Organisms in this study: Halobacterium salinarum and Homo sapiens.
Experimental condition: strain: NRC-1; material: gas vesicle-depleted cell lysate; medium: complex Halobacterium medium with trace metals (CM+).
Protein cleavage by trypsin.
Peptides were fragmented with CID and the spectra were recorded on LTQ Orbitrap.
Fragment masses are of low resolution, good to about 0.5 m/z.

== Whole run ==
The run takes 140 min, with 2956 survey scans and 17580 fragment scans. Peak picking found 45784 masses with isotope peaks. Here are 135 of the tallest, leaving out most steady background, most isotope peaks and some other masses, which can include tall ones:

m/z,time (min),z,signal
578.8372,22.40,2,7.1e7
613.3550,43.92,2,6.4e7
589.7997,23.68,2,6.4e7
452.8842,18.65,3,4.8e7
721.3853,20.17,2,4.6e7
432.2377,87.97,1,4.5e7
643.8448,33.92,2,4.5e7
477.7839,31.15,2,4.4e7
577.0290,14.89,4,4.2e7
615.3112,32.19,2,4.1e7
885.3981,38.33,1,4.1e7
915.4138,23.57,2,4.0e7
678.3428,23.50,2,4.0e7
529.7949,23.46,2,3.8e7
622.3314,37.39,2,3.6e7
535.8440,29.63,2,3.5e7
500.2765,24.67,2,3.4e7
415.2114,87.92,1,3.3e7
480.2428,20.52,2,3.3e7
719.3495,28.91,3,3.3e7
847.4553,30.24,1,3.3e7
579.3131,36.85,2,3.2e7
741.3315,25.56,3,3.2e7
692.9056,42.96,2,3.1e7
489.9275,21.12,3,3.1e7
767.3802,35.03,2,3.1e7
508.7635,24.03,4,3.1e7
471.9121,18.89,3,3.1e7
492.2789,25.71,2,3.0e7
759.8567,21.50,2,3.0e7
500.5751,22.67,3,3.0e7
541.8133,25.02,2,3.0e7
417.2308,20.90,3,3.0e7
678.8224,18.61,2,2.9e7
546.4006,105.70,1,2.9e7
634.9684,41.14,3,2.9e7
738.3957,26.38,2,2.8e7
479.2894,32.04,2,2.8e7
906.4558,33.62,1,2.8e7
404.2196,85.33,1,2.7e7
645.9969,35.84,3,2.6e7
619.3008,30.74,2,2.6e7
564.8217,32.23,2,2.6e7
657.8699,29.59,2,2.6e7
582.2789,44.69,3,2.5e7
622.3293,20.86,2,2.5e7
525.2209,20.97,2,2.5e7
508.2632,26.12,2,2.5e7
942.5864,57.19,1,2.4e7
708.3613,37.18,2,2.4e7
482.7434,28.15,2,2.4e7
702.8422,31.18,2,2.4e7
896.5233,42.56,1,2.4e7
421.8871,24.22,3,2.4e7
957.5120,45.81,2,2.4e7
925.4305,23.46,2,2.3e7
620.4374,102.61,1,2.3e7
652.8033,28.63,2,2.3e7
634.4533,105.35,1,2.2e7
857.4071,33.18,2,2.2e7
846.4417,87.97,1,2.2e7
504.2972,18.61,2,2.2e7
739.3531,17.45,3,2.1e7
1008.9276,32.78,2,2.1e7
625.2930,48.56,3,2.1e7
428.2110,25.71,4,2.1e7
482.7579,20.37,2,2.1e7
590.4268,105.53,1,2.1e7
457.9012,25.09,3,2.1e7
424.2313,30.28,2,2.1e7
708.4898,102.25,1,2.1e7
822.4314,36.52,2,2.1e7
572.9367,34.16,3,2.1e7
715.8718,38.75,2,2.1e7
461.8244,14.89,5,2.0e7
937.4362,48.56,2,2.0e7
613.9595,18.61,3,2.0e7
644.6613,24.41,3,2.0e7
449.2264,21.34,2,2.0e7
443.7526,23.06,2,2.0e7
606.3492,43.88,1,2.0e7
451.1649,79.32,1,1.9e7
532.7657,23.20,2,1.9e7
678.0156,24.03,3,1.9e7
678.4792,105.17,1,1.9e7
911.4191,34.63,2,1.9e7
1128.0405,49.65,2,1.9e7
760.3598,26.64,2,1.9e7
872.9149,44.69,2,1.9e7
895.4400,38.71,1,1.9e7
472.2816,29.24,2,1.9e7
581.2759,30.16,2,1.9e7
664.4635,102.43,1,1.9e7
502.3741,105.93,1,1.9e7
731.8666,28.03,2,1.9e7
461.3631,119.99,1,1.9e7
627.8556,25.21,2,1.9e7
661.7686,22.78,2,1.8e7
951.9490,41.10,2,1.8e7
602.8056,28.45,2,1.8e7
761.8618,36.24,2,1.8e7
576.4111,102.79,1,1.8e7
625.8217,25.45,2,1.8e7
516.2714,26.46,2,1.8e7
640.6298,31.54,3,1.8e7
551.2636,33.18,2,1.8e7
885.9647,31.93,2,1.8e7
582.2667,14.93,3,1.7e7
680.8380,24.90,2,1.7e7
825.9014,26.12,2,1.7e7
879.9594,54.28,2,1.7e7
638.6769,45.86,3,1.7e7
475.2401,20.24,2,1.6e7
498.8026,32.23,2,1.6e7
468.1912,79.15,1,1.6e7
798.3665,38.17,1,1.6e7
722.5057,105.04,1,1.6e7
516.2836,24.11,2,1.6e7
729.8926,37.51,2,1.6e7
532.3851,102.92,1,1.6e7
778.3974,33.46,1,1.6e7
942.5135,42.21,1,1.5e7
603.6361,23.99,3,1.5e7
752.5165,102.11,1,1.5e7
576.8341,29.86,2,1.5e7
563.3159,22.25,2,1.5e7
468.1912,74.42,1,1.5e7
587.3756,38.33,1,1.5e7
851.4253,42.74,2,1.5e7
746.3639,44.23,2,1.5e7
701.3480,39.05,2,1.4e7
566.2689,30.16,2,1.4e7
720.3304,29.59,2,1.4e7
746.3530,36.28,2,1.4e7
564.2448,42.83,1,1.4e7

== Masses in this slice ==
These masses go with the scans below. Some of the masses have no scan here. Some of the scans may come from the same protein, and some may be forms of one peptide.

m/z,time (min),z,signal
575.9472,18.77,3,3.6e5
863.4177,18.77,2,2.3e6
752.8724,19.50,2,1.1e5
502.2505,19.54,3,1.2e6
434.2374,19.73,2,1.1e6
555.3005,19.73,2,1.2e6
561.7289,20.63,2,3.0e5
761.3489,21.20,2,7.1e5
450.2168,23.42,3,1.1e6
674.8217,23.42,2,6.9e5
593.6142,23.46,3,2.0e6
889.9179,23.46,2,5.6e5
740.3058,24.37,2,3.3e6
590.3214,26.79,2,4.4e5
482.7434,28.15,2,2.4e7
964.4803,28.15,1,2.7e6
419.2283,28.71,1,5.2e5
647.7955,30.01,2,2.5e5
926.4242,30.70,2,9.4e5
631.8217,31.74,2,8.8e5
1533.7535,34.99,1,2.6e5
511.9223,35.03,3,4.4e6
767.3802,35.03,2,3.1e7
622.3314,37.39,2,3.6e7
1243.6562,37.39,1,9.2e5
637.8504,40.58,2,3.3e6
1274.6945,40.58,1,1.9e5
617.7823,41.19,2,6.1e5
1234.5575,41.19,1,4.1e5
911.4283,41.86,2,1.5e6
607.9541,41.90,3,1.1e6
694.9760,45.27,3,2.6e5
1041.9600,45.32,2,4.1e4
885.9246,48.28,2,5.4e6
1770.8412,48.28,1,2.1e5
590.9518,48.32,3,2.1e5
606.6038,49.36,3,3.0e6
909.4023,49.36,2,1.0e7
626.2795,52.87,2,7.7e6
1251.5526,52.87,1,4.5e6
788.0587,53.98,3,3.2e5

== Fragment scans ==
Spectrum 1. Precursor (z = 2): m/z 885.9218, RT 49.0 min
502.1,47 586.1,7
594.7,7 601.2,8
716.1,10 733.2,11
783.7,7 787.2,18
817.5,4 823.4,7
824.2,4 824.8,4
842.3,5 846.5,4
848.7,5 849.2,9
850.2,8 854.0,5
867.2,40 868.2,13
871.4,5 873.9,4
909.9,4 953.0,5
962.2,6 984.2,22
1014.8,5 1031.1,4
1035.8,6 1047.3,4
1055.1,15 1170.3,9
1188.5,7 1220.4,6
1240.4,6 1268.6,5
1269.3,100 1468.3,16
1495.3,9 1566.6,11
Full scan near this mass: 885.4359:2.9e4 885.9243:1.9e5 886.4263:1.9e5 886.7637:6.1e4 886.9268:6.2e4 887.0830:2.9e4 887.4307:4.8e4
Ions assigned: 502.1 y4; 601.2 y5; 716.1 y6; 787.2 y7; 867.2 b8-H2O; 868.2 b8-H2O isotope; 984.2 b9; 1055.1 b10; 1170.3 b11; 1269.3 b12; 1495.3 b14; 1566.6 b15
Peptide: ELIEGDLDVADVPEAW, probability 0.80
From: Metal-dependent carboxypeptidase (cxp, Q9HMB7), if the peptide is right

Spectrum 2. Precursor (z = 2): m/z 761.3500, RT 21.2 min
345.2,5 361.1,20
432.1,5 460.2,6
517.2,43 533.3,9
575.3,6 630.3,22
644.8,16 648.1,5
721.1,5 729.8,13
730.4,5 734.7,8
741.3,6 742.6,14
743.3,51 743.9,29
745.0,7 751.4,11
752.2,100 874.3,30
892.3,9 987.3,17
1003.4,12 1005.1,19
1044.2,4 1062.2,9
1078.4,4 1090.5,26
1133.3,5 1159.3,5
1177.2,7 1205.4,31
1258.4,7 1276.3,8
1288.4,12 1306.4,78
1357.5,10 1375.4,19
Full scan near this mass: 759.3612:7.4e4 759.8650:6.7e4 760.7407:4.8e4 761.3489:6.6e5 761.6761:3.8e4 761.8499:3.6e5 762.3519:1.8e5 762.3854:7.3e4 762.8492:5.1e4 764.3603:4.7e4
Ions assigned: 345.2 y3; 432.1 b4; 460.2 y4; 517.2 y5; 630.3 y6; 644.8 y12-H2O++; 648.1 b6; 741.3 y7-H2O; 752.2 p-H2O++; 874.3 y8; 892.3 b8; 987.3 b9-H2O; 1003.4 y9; 1005.1 b9; 1044.2 b10-H2O; 1062.2 b10; 1090.5 y10; 1159.3 b11-H2O; 1177.2 b11; 1205.4 y11; 1258.4 b12-H2O; 1276.3 b12; 1288.4 y12-H2O; 1306.4 y12; 1357.5 b13-H2O; 1375.4 b13
Peptide: SQTDSEDEIGDVVK, probability 0.99
From: CopG domain protein (VNG_2163H, Q9HNC1)

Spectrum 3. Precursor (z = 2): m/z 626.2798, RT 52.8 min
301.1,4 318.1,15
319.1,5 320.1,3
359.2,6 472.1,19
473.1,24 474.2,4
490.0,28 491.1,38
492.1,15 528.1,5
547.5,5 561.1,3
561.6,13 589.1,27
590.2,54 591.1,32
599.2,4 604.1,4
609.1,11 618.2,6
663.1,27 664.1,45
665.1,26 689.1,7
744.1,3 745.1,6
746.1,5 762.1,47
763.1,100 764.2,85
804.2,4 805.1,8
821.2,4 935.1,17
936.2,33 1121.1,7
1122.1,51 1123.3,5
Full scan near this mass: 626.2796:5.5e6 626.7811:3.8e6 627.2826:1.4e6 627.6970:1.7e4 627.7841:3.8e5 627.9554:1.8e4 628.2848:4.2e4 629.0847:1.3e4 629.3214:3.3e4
Ions assigned: 318.1 y2; 472.1 y4-H2O; 473.1 y4-NH3; 474.2 y4-NH3 isotope; 490.0 y4; 589.1 y5; 663.1 b6; 744.1 b7-H2O; 762.1 b7; 1122.1 y10
Peptide: EGDFDVVGDWL, probability 0.55
From: Metal-dependent carboxypeptidase (cxp, Q9HMB7), if the peptide is right

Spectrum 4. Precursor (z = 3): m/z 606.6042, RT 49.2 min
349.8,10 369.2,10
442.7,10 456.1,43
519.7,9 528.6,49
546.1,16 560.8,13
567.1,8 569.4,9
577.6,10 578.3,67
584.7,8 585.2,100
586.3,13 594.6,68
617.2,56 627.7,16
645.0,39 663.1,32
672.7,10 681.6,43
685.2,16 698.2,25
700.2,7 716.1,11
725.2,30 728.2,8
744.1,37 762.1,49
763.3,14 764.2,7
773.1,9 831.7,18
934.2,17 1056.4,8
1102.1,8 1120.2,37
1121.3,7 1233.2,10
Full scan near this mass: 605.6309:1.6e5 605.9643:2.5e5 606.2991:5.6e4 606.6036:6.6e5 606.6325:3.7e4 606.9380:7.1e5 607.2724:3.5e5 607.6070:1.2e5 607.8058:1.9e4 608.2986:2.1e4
Ions assigned: 349.8 y6++; 369.2 y3; 442.7 y7++; 456.1 y4; 519.7 y9-H2O++; 528.6 y9++; 546.1 b5-H2O; 560.8 b10++; 567.1 y5-H2O; 578.3 y10++; 585.2 y5; 586.3 y5 isotope; 617.2 b11++; 627.7 y11++; 645.0 b6-H2O; 663.1 b6; 672.7 b12-H2O++; 681.6 b12++; 685.2 y12++; 698.2 y6; 716.1 b13-H2O++; 725.2 b13++; 744.1 b7-H2O; 762.1 b7; 831.7 b15++; 934.2 b9; 1056.4 y9; 1120.2 b10; 1121.3 b10 isotope; 1233.2 b11
Peptide: EGDFDVVGDWLESNVH, probability 0.99
From: Metal-dependent carboxypeptidase (cxp, Q9HMB7)

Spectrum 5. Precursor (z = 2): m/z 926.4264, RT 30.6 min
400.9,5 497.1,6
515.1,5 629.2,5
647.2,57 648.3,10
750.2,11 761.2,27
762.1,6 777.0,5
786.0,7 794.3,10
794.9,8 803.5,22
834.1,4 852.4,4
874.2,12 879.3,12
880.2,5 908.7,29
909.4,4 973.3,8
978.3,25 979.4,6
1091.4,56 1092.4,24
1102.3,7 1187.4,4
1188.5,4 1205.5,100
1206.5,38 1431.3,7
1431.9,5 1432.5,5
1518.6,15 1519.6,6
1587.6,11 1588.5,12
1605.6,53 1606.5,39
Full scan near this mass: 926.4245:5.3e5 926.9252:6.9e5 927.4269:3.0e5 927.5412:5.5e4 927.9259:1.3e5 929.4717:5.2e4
Ions assigned: 629.2 y6-H2O; 647.2 y6; 648.3 y6 isotope; 750.2 b7; 761.2 y7; 762.1 y7 isotope; 794.3 b15-H2O++; 803.5 b15++; 874.2 y8; 879.3 b8; 880.2 b8 isotope; 973.3 y9; 978.3 b9; 979.4 b9 isotope; 1091.4 b10; 1092.4 b10 isotope; 1102.3 y10; 1187.4 b11-H2O; 1188.5 b11-NH3; 1205.5 b11; 1206.5 b11 isotope; 1431.3 b13; 1518.6 b14; 1519.6 b14 isotope; 1587.6 b15-H2O; 1605.6 b15; 1606.5 b15 isotope
Peptide: TPDGHEIEVLNPESSPM, probability 0.99
From: Glyoxalase (glo1, Q9HQK8)

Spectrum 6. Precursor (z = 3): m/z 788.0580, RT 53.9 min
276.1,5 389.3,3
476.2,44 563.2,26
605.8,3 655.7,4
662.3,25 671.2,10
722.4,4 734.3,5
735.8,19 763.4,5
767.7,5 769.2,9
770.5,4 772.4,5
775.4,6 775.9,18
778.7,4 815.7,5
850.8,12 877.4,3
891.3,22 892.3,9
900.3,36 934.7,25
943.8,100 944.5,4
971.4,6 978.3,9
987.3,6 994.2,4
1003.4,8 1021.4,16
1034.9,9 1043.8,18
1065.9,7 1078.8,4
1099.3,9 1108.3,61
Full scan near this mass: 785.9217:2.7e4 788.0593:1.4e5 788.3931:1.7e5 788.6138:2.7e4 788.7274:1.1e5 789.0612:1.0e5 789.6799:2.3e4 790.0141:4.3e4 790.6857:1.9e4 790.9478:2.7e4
Ions assigned: 276.1 y2; 389.3 y3; 476.2 y4; 563.2 y5; 605.8 b11-H2O++; 662.3 y6; 671.2 b12++; 735.8 b13++; 763.4 y7; 850.8 b15++; 891.3 b16-H2O++; 900.3 b16++; 943.8 b17++; 971.4 b8; 978.3 b18-H2O++; 987.3 b18++; 1003.4 y9-H2O; 1021.4 y9; 1034.9 b19-H2O++; 1043.8 b19++; 1108.3 b20++ or y20-H2O++
Peptide: ERDELQAEVASLEETVSSLEK, probability 0.99
From: DUF7527 domain-containing protein (VNG_1087C, Q9HQM8)

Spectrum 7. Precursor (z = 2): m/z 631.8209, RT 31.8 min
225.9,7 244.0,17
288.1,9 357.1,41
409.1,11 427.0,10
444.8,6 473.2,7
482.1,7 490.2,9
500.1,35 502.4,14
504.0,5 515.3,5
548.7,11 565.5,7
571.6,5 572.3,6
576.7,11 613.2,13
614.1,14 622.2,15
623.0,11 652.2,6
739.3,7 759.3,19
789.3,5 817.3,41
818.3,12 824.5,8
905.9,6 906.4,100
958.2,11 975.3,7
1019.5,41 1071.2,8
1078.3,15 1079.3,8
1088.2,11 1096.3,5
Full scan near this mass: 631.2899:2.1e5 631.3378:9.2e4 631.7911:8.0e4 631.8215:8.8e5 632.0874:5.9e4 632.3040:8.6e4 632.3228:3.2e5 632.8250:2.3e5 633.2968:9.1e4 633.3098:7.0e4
Ions assigned: 225.9 b2-H2O; 244.0 b2; 288.1 y2; 357.1 b3; 444.8 y7-H2O++; 515.3 y4; 613.2 y5-NH3; 759.3 y6; 906.4 y7; 975.3 b8; 1019.5 y8
Peptide: NEIFEDNLIR, probability 0.99
From: Metal-dependent carboxypeptidase (cxp, Q9HMB7)

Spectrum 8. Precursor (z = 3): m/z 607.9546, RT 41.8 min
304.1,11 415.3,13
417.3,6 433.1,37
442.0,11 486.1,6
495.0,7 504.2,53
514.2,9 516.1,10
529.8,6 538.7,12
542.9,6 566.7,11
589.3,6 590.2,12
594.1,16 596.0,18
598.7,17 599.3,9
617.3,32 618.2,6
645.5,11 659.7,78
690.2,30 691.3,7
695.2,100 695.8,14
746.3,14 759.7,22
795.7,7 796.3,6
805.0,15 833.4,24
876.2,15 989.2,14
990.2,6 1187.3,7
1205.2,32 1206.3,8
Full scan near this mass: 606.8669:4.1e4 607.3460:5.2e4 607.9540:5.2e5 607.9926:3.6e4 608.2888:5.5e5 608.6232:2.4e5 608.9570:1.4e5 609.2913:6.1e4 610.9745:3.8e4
Ions assigned: 304.1 y2; 417.3 y7++; 433.1 y3; 504.2 y4; 529.8 b10-H2O++; 538.7 b10++; 566.7 y10++; 617.3 y5; 618.2 y5 isotope; 659.7 b12++; 690.2 b6; 691.3 b6 isotope; 695.2 b13++; 746.3 y6; 759.7 b14++; 805.0 y14++; 833.4 y7; 876.2 b8
Peptide: VNEEAFDALSEIAEER, probability 0.99
From: CopG domain protein (VNG_2163H, Q9HNC1)

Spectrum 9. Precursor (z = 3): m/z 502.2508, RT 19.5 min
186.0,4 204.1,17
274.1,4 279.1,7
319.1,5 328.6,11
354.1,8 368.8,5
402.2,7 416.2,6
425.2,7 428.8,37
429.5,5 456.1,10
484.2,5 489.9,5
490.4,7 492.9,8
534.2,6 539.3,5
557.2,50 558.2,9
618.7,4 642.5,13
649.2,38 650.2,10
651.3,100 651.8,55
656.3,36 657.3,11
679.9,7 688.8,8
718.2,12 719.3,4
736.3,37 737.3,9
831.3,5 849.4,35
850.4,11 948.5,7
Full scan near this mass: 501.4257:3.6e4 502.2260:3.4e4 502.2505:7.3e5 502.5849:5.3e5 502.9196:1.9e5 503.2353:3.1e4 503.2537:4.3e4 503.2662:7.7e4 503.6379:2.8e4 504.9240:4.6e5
Ions assigned: 204.1 y2; 279.1 y5++; 319.1 y3; 328.6 y6++; 368.8 b6++; 416.2 b7-H2O++; 425.2 b7++; 428.8 y8++; 456.1 y4; 534.2 b4; 539.3 y5-H2O; 557.2 y5; 558.2 y5 isotope; 642.5 b11-H2O++; 649.2 b5; 650.2 b5 isotope; 651.3 b11++; 656.3 y6; 657.3 y6 isotope; 679.9 b12++; 718.2 b6-H2O; 736.3 b6; 737.3 b6 isotope; 831.3 b7-H2O; 849.4 b7; 850.4 b7 isotope; 948.5 b8
Peptide: RDYVDSLVTHDGK, probability 0.99
From: CopG domain protein (VNG_2163H, Q9HNC1)

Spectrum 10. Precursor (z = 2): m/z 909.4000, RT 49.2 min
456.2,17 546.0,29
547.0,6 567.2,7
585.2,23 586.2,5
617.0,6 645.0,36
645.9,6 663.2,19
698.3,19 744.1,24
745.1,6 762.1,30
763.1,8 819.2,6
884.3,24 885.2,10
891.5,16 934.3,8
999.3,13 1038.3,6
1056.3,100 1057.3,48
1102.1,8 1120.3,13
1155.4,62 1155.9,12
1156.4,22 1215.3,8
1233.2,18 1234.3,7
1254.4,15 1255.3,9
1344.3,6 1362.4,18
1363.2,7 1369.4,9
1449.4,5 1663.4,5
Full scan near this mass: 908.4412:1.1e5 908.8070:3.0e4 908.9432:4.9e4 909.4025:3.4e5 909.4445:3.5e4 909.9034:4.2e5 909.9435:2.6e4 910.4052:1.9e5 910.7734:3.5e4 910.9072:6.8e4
The same neutral mass as scan 4, at another charge and at about the same time. The peaks in common include scan 4's b7, b9, b10, b11, y4, y5, y6 and y9.
Ions assigned: 456.2 y4; 546.0 b5-H2O; 547.0 b5-H2O isotope; 567.2 y5-H2O; 585.2 y5; 586.2 y5 isotope; 645.0 b6-H2O; 645.9 b6-H2O isotope; 663.2 b6; 698.3 y6; 744.1 b7-H2O; 745.1 b7-H2O isotope; 762.1 b7; 763.1 b7 isotope; 819.2 b8; 884.3 y7; 885.2 y7 isotope; 934.3 b9; 999.3 y8; 1038.3 y9-H2O; 1056.3 y9; 1057.3 y9 isotope; 1102.1 b10-H2O; 1120.3 b10; 1155.4 y10; 1215.3 b11-H2O; 1233.2 b11; 1234.3 b11 isotope; 1254.4 y11; 1255.3 y11 isotope; 1344.3 b12-H2O; 1362.4 b12; 1369.4 y12; 1449.4 b13
Peptide: EGDFDVVGDWLESNVH, probability 0.99
From: Metal-dependent carboxypeptidase (cxp, Q9HMB7)

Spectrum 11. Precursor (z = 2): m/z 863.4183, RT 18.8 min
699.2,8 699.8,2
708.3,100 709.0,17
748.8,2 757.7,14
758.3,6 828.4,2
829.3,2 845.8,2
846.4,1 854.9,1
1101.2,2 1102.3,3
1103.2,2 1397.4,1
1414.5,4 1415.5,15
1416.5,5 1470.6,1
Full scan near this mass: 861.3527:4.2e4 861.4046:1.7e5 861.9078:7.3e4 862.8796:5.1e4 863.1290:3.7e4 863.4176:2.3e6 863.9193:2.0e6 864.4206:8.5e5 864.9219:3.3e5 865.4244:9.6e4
Ions assigned: 708.3 y14++; 757.7 y15++; 1414.5 y14
Peptide: VLVPTDGSEGTNEAVTH, probability 0.85
From: UspA domain protein (VNG_1658C, Q9HPF7)

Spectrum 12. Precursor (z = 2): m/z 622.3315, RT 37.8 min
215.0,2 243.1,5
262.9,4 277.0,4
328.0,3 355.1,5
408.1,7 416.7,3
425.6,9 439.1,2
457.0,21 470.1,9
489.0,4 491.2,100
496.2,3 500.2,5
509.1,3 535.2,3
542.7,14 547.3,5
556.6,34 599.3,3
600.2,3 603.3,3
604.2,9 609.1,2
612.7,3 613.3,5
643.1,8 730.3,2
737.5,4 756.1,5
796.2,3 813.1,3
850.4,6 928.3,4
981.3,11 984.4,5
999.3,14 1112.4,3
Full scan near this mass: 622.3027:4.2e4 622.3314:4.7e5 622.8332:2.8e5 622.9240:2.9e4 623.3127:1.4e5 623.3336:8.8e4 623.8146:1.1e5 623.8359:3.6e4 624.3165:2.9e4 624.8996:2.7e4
Ions assigned: 262.9 b2; 489.0 b4; 491.2 y9++; 556.6 b10++; 599.3 b5-H2O; 600.2 b5-NH3; 613.3 p-H2O++; 796.2 b7-NH3; 928.3 b8; 981.3 y9 or b9-H2O; 999.3 b9; 1112.4 b10
Peptide: FDPEKPVDALL, probability 0.99
From: Metal-dependent carboxypeptidase (cxp, Q9HMB7)

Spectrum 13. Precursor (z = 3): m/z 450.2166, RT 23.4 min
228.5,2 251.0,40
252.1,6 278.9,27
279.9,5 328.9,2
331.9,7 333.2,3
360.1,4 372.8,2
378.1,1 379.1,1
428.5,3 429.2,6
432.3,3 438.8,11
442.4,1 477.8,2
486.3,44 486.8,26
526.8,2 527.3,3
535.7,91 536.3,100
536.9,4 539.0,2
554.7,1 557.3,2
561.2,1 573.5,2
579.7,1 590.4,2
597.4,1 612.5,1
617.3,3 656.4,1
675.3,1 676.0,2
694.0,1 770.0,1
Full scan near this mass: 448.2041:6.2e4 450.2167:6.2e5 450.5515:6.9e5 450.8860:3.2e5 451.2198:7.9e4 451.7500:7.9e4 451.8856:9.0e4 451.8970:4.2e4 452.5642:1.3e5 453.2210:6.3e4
Ions assigned: 251.0 a2; 278.9 b2; 328.9 y6++; 486.3 y9++; 536.3 y10++; 557.3 y5; 617.3 y11++
Peptide: DYVDSLVTHDGK, probability 0.99
From: CopG domain protein (VNG_2163H, Q9HNC1)

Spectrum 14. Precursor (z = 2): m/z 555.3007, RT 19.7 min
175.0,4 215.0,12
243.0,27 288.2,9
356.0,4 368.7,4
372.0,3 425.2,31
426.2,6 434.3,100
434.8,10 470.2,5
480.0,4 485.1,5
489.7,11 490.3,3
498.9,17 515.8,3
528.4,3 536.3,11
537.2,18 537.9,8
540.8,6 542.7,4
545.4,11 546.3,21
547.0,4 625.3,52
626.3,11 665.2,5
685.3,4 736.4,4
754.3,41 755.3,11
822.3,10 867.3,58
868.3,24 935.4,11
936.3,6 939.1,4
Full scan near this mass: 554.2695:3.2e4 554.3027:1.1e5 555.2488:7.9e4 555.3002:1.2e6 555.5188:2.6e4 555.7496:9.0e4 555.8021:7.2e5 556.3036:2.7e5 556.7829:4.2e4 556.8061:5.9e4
Ions assigned: 175.0 y1; 215.0 a2; 243.0 b2; 288.2 y2; 356.0 b3; 368.7 y6-H2O++; 425.2 y3; 426.2 y3 isotope; 434.3 y7++; 485.1 b4; 489.7 y8-H2O++; 498.9 y8++; 537.2 y4-NH3; 546.3 p-H2O++; 625.3 y5; 626.3 y5 isotope; 685.3 b6; 736.4 y6-H2O; 754.3 y6; 755.3 y6 isotope; 822.3 b7; 867.3 y7; 868.3 y7 isotope; 935.4 b8; 936.3 b8 isotope
Peptide: LELEAEHLR, probability 0.99
From: CopG domain protein (VNG_2163H, Q9HNC1)

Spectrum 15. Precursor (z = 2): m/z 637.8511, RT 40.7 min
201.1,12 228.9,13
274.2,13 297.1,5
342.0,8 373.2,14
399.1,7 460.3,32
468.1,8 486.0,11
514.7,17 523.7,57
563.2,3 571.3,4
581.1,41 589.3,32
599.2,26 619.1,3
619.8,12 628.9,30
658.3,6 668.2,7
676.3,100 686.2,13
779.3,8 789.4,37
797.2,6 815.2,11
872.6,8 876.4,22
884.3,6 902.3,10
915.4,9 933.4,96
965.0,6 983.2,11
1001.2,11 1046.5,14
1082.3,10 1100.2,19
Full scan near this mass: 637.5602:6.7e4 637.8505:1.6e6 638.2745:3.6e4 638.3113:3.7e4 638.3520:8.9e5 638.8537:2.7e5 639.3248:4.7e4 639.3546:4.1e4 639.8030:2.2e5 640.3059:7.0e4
Ions assigned: 201.1 a2; 228.9 b2; 274.2 y2; 342.0 b3; 373.2 y3; 399.1 b4; 460.3 y4; 468.1 b5-H2O; 486.0 b5; 514.7 y10-H2O++; 523.7 y10++; 581.1 b6-H2O; 589.3 y5; 599.2 b6; 628.9 p-H2O++; 668.2 b7-H2O; 676.3 y6; 686.2 b7; 789.4 y7; 797.2 b8-H2O; 815.2 b8; 876.4 y8; 884.3 b9-H2O; 902.3 b9; 915.4 y9-H2O; 933.4 y9; 1001.2 b10; 1046.5 y10; 1082.3 b11-H2O; 1100.2 b11
Peptide: DLLGSISESVVR, probability 0.99
From: UspA domain protein (VNG_1658C, Q9HPF7)

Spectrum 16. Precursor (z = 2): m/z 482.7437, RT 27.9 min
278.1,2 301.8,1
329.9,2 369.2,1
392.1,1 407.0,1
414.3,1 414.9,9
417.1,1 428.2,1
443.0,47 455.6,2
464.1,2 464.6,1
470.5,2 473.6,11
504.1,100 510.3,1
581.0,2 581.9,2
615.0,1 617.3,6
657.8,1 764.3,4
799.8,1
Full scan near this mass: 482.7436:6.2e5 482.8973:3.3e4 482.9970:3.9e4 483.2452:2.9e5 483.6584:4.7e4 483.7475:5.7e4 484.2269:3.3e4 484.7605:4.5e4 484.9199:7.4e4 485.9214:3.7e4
Ions assigned: 473.6 p-H2O++; 504.1 y4; 617.3 y5; 764.3 y6
Peptide: EAFLPEMK, probability 0.99
From: Metal-dependent carboxypeptidase (cxp, Q9HMB7)

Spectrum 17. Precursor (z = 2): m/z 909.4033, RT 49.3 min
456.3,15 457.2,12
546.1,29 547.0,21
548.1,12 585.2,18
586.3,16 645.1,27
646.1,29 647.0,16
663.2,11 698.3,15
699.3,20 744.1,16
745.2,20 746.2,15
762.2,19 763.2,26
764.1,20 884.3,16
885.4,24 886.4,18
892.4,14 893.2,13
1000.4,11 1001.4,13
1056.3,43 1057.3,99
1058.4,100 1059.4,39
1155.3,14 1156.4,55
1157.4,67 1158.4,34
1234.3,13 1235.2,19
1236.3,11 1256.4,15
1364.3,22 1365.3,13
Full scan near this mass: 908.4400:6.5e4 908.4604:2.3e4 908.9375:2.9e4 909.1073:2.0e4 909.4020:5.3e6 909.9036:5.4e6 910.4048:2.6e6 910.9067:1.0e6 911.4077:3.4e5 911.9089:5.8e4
Same neutral mass as scan 4, at another charge and at about the same time. The peaks in common include scan 4's b6, b7, y4, y5, y6 and y9.
Ions assigned: 456.3 y4; 546.1 b5-H2O; 585.2 y5; 645.1 b6-H2O; 663.2 b6; 698.3 y6; 744.1 b7-H2O; 762.2 b7; 884.3 y7; 1056.3 y9; 1155.3 y10
Peptide: EGDFDVVGDWLESNVH, probability 0.90
From: Metal-dependent carboxypeptidase (cxp, Q9HMB7)

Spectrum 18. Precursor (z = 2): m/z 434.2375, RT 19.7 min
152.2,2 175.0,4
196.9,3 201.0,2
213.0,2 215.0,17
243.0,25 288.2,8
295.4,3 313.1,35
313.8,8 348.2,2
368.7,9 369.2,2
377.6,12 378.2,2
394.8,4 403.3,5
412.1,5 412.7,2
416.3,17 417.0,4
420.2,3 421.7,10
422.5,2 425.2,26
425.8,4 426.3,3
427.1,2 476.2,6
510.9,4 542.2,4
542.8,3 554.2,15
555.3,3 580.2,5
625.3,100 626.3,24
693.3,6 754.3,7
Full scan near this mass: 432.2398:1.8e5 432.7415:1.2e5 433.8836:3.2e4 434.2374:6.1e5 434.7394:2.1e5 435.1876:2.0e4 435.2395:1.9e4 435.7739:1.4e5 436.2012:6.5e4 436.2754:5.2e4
Compared with scan 14, the neutral mass is about 242.13 Da lighter. The two peak together, so the shorter may have broken off the longer in the ion source. Shared peaks include that scan's b2, y1, y2, y5 and y6. Shifted by that mass, divided by the ion's charge: that scan's b7 to 580.2 (b5 here), b8 to 693.3 (b6 here), y7++ to 313.1 (y5++ here), y8++ to 377.6 (y6++ here).
Ions assigned: 175.0 y1; 215.0 a2; 243.0 b2; 288.2 y2; 313.1 y5++; 368.7 y6-H2O++; 377.6 y6++; 554.2 y4; 555.3 y4 isotope; 580.2 b5; 625.3 y5; 626.3 y5 isotope; 693.3 b6; 754.3 y6
Peptide: LEAEHLR, probability 0.99
From: CopG domain protein (VNG_2163H, Q9HNC1)

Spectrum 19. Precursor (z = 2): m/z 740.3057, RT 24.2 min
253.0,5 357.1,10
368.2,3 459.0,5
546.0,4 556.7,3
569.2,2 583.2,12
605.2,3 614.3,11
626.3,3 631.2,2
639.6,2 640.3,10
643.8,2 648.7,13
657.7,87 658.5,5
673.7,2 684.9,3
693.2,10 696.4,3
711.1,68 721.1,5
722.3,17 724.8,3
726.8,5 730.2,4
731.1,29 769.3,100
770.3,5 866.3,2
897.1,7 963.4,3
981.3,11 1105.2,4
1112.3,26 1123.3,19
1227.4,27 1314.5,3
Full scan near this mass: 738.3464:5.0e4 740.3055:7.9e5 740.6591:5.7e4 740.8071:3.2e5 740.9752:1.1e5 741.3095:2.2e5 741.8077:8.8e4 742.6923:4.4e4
Ions assigned: none made
Peptide: no reliable match

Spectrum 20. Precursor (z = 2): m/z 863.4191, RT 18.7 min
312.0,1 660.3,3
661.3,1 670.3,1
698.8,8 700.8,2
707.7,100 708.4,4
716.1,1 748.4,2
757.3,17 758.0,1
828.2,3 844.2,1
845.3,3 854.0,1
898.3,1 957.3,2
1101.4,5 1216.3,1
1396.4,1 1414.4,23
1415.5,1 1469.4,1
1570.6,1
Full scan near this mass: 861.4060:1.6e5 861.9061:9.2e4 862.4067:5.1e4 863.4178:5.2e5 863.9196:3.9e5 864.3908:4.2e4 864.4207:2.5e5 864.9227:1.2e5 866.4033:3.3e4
Ions assigned: 698.8 y14-H2O++; 707.7 y14++; 748.4 y15-H2O++; 757.3 y15++; 828.2 y8; 898.3 b9; 1101.4 y11; 1396.4 y14-H2O; 1414.4 y14; 1415.5 y14 isotope; 1570.6 b16
Peptide: VLVPTDGSEGTNEAVTH, probability 0.99
From: UspA domain protein (VNG_1658C, Q9HPF7)

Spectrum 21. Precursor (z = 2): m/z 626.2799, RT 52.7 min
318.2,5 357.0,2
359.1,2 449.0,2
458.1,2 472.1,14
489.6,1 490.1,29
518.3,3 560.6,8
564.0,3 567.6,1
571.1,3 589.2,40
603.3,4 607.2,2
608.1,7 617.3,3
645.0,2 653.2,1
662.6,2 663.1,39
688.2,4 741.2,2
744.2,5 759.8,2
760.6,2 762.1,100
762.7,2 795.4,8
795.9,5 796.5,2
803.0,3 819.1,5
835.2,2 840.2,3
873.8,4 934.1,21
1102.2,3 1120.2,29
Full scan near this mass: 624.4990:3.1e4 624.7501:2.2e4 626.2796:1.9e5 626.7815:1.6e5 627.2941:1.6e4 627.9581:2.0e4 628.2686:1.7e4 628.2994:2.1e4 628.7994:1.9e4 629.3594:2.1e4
Against scan 10, this peptide measures about 566.24 Da lighter. Recurring here: that scan's b6, b7, b8, b9 and b10. Moved by the same mass: that scan's y7 to 318.2 (y2 here), y9 to 490.1 (y4 here), y10 to 589.2 (y5 here), y11 to 688.2 (y6 here).
Ions assigned: 318.2 y2; 449.0 b4; 472.1 y4-H2O; 490.1 y4; 564.0 b5; 571.1 y5-H2O; 589.2 y5; 617.3 p-H2O++; 645.0 b6-H2O; 663.1 b6; 688.2 y6; 744.2 b7-H2O; 762.1 b7; 819.1 b8; 934.1 b9; 1102.2 b10-H2O; 1120.2 b10
Peptide: EGDFDVVGDWL, probability 0.99
From: Metal-dependent carboxypeptidase (cxp, Q9HMB7)

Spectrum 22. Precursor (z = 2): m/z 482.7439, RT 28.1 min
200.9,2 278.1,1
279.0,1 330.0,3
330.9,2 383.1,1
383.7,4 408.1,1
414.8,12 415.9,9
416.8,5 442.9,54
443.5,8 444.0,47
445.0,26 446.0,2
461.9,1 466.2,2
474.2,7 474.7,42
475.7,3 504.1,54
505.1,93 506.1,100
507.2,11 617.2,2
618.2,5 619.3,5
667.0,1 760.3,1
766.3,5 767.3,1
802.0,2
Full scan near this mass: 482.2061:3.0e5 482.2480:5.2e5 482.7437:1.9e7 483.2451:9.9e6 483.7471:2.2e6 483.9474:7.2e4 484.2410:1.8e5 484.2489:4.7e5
Ions assigned: 278.1 y2; 330.0 b3-H2O; 474.7 p-NH3++; 504.1 y4; 617.2 y5
Peptide: EAFLPEMK, probability 0.60
From: Metal-dependent carboxypeptidase (cxp, Q9HMB7), if the peptide is right

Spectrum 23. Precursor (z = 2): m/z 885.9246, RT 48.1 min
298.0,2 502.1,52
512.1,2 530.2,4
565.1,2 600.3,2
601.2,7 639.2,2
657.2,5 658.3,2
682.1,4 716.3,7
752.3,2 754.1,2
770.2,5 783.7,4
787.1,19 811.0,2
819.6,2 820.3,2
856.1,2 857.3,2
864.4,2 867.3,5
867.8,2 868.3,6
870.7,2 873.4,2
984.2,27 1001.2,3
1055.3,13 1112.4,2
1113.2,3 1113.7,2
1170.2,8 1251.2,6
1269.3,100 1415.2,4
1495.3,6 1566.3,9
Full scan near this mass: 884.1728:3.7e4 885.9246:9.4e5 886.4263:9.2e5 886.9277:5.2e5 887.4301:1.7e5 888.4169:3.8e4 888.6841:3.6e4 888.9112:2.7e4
Ions assigned: 502.1 y4; 601.2 y5; 639.2 b6-H2O; 657.2 b6; 658.3 b6 isotope; 716.3 y6; 752.3 b7-H2O; 770.2 b7; 787.1 y7; 857.3 a8; 867.3 b8-H2O; 868.3 y8-H2O; 984.2 b9; 1001.2 y9; 1055.3 b10; 1170.2 b11; 1251.2 b12-H2O; 1269.3 b12; 1415.2 y13; 1495.3 b14; 1566.3 b15
Peptide: ELIEGDLDVADVPEAW, probability 0.99
From: Metal-dependent carboxypeptidase (cxp, Q9HMB7)

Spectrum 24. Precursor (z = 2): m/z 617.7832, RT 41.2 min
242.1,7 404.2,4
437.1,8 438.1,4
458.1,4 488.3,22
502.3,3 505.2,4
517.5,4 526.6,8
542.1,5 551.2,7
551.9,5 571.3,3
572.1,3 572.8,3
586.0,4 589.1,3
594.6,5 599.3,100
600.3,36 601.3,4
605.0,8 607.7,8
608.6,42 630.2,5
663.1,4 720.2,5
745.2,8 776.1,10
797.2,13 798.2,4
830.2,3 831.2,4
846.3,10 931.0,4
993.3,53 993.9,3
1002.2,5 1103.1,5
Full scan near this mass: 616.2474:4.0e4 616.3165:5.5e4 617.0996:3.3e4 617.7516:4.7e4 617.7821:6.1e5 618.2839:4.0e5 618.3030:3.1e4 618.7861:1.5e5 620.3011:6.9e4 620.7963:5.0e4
Ions assigned: 605.0 y5; 608.6 p-H2O++; 630.2 b6; 720.2 y6; 745.2 b7; 830.2 y7-H2O; 831.2 y7-NH3; 1002.2 b9
Peptide: ADSLQDDWATL, probability 0.90
From: Glyoxalase (glo1, Q9HQK8)

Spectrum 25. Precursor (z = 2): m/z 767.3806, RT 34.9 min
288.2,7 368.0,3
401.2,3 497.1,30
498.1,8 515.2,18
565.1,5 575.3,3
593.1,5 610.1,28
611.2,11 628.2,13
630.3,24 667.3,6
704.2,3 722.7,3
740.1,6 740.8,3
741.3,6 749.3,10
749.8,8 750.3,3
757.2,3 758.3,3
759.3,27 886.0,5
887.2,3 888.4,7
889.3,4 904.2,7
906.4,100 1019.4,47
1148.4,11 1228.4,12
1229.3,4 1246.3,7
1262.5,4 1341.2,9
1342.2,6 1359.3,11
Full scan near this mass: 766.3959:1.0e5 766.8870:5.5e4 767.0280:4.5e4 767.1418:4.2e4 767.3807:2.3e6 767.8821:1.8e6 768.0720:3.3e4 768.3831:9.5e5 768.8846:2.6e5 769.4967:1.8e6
Compared with scan 7, the neutral mass is about 271.12 Da heavier. Shared peaks include scan 7's y2, y6, y7 and y8. Moved by the same mass: that scan's b3 to 628.2 (b6 here), b8 to 1246.3 (b11 here).
Ions assigned: 288.2 y2; 368.0 b4-H2O; 401.2 y3; 497.1 b5-H2O; 515.2 y4 or b5; 610.1 b6-H2O; 628.2 b6; 630.3 y5; 667.3 y11++; 741.3 y6-H2O; 757.2 b7-H2O; 759.3 y6; 888.4 y7-H2O; 904.2 b8; 906.4 y7; 1019.4 y8; 1148.4 y9; 1228.4 b11-H2O; 1246.3 b11; 1262.5 y10; 1359.3 b12
Peptide: EAANEIFEDNLIR, probability 0.99
From: Metal-dependent carboxypeptidase (cxp, Q9HMB7)

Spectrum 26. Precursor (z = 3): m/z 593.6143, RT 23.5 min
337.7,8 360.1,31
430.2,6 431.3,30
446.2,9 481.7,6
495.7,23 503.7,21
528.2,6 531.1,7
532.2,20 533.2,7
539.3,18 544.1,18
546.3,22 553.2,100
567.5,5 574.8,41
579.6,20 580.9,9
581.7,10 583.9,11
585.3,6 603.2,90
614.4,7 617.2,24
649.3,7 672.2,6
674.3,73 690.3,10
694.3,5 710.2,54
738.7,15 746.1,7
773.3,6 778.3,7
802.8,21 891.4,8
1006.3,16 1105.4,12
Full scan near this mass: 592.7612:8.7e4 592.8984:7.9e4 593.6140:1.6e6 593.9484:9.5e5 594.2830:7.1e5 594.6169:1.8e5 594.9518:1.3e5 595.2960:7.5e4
Ions assigned: 337.7 y7++; 360.1 y3; 431.3 y4; 503.7 b9++; 528.2 y5-H2O; 546.3 y5; 553.2 b10++; 585.3 y6-H2O; 603.2 y6; 617.2 b12++; 674.3 y7; 710.2 b14++; 738.7 b15++; 746.1 b7-H2O; 773.3 y8; 802.8 b16++; 1006.3 b9; 1105.4 b10
Peptide: DPDGHEIELVAGDAGQR, probability 0.99
From: Glyoxalase (glo1, Q9HQK8)

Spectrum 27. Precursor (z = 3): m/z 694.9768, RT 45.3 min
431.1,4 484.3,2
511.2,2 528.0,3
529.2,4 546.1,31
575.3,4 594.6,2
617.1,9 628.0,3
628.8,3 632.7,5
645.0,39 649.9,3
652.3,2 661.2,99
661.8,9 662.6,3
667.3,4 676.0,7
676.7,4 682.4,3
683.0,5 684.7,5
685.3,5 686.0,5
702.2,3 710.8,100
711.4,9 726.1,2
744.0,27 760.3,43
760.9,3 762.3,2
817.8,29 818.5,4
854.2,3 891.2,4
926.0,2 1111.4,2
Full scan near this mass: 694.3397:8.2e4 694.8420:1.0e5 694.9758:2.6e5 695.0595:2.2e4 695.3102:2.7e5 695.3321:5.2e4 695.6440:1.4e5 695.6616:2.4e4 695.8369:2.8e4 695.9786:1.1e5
Relative to scan 4, this peptide measures about 265.12 Da heavier. Recurring here: that scan's b7 and b11++. Shifted by that mass, divided by the ion's charge: scan 4's y7++ to 575.3 (y9++ here), y9++ to 661.2 (y11++ here), y10++ to 710.8 (y12++ here), y11++ to 760.3 (y13++ here), y12++ to 817.8 (y14++ here).
Ions assigned: 546.1 y14+++ or b5-H2O; 575.3 y9++; 617.1 b11++; 661.2 y11++; 710.8 y12++; 760.3 y13++; 762.3 b7; 817.8 y14++
Peptide: EGDFDVVGDWLESNVHQH, probability 0.90
From: Metal-dependent carboxypeptidase (cxp, Q9HMB7)

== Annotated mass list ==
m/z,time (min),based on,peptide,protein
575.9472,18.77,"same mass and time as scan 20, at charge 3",VLVPTDGSEGTNEAVTH,UspA domain protein (Q9HPF7)
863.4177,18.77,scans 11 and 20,VLVPTDGSEGTNEAVTH,UspA domain protein (Q9HPF7)
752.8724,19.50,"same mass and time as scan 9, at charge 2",RDYVDSLVTHDGK,CopG domain protein (Q9HNC1)
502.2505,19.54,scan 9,RDYVDSLVTHDGK,CopG domain protein (Q9HNC1)
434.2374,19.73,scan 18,LEAEHLR,CopG domain protein (Q9HNC1)
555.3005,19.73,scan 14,LELEAEHLR,CopG domain protein (Q9HNC1)
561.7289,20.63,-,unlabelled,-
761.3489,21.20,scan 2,SQTDSEDEIGDVVK,CopG domain protein (Q9HNC1)
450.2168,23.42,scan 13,DYVDSLVTHDGK,CopG domain protein (Q9HNC1)
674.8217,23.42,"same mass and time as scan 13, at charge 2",DYVDSLVTHDGK,CopG domain protein (Q9HNC1)
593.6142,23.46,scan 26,DPDGHEIELVAGDAGQR,glo1
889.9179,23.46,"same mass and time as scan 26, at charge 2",DPDGHEIELVAGDAGQR,glo1
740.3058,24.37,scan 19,unlabelled,-
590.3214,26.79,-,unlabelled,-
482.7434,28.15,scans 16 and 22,EAFLPEMK,cxp
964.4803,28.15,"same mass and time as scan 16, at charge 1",EAFLPEMK,cxp
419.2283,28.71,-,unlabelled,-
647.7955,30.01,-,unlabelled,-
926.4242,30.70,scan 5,TPDGHEIEVLNPESSPM,glo1
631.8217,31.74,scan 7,NEIFEDNLIR,cxp
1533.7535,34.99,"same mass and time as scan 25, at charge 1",EAANEIFEDNLIR,cxp
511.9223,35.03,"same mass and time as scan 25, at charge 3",EAANEIFEDNLIR,cxp
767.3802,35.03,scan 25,EAANEIFEDNLIR,cxp
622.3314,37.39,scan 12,FDPEKPVDALL,cxp
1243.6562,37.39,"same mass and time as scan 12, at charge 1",FDPEKPVDALL,cxp
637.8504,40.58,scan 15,DLLGSISESVVR,UspA domain protein (Q9HPF7)
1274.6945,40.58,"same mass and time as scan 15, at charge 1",DLLGSISESVVR,UspA domain protein (Q9HPF7)
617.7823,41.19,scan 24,ADSLQDDWATL,glo1
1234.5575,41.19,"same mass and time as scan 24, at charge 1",ADSLQDDWATL,glo1
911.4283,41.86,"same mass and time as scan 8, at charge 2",VNEEAFDALSEIAEER,CopG domain protein (Q9HNC1)
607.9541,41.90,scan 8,VNEEAFDALSEIAEER,CopG domain protein (Q9HNC1)
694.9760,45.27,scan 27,EGDFDVVGDWLESNVHQH,cxp
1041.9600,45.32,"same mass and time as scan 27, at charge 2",EGDFDVVGDWLESNVHQH,cxp
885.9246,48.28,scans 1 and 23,ELIEGDLDVADVPEAW,cxp
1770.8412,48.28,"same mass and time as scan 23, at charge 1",ELIEGDLDVADVPEAW,cxp
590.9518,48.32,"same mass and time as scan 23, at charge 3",ELIEGDLDVADVPEAW,cxp
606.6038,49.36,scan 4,EGDFDVVGDWLESNVH,cxp
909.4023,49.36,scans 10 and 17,EGDFDVVGDWLESNVH,cxp
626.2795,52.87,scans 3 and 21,EGDFDVVGDWL,cxp
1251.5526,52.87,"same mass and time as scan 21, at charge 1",EGDFDVVGDWL,cxp
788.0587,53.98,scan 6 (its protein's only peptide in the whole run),ERDELQAEVASLEETVSSLEK,DUF7527 domain-containing protein (Q9HQM8) (rests on one peptide)

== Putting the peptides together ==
- Scans 2, 8, 9, 13, 14 and 18: 6 peptides of CopG domain protein (VNG_2163H, Q9HNC1). These scans cover residues 12-27, 36-48, 84-92 and 107-120 of its 134 residues.
- Scans 4, 7, 10, 12, 16, 17, 21, 23, 25 and 27: 8 peptides of Metal-dependent carboxypeptidase (cxp, Q9HMB7). These scans cover residues 252-262, 314-321, 337-349, 370-385 and 448-465 of its 502 residues. Scans 1, 3 and 22 may belong here too.
- Scans 5, 24 and 26: 3 peptides of Glyoxalase (glo1, Q9HQK8). These scans cover residues 114-130, 208-218 and 241-257 of its 261 residues.
- Scans 11, 15 and 20: 2 peptides of UspA domain protein (VNG_1658C, Q9HPF7). These scans cover residues 5-21 and 117-128 of its 143 residues.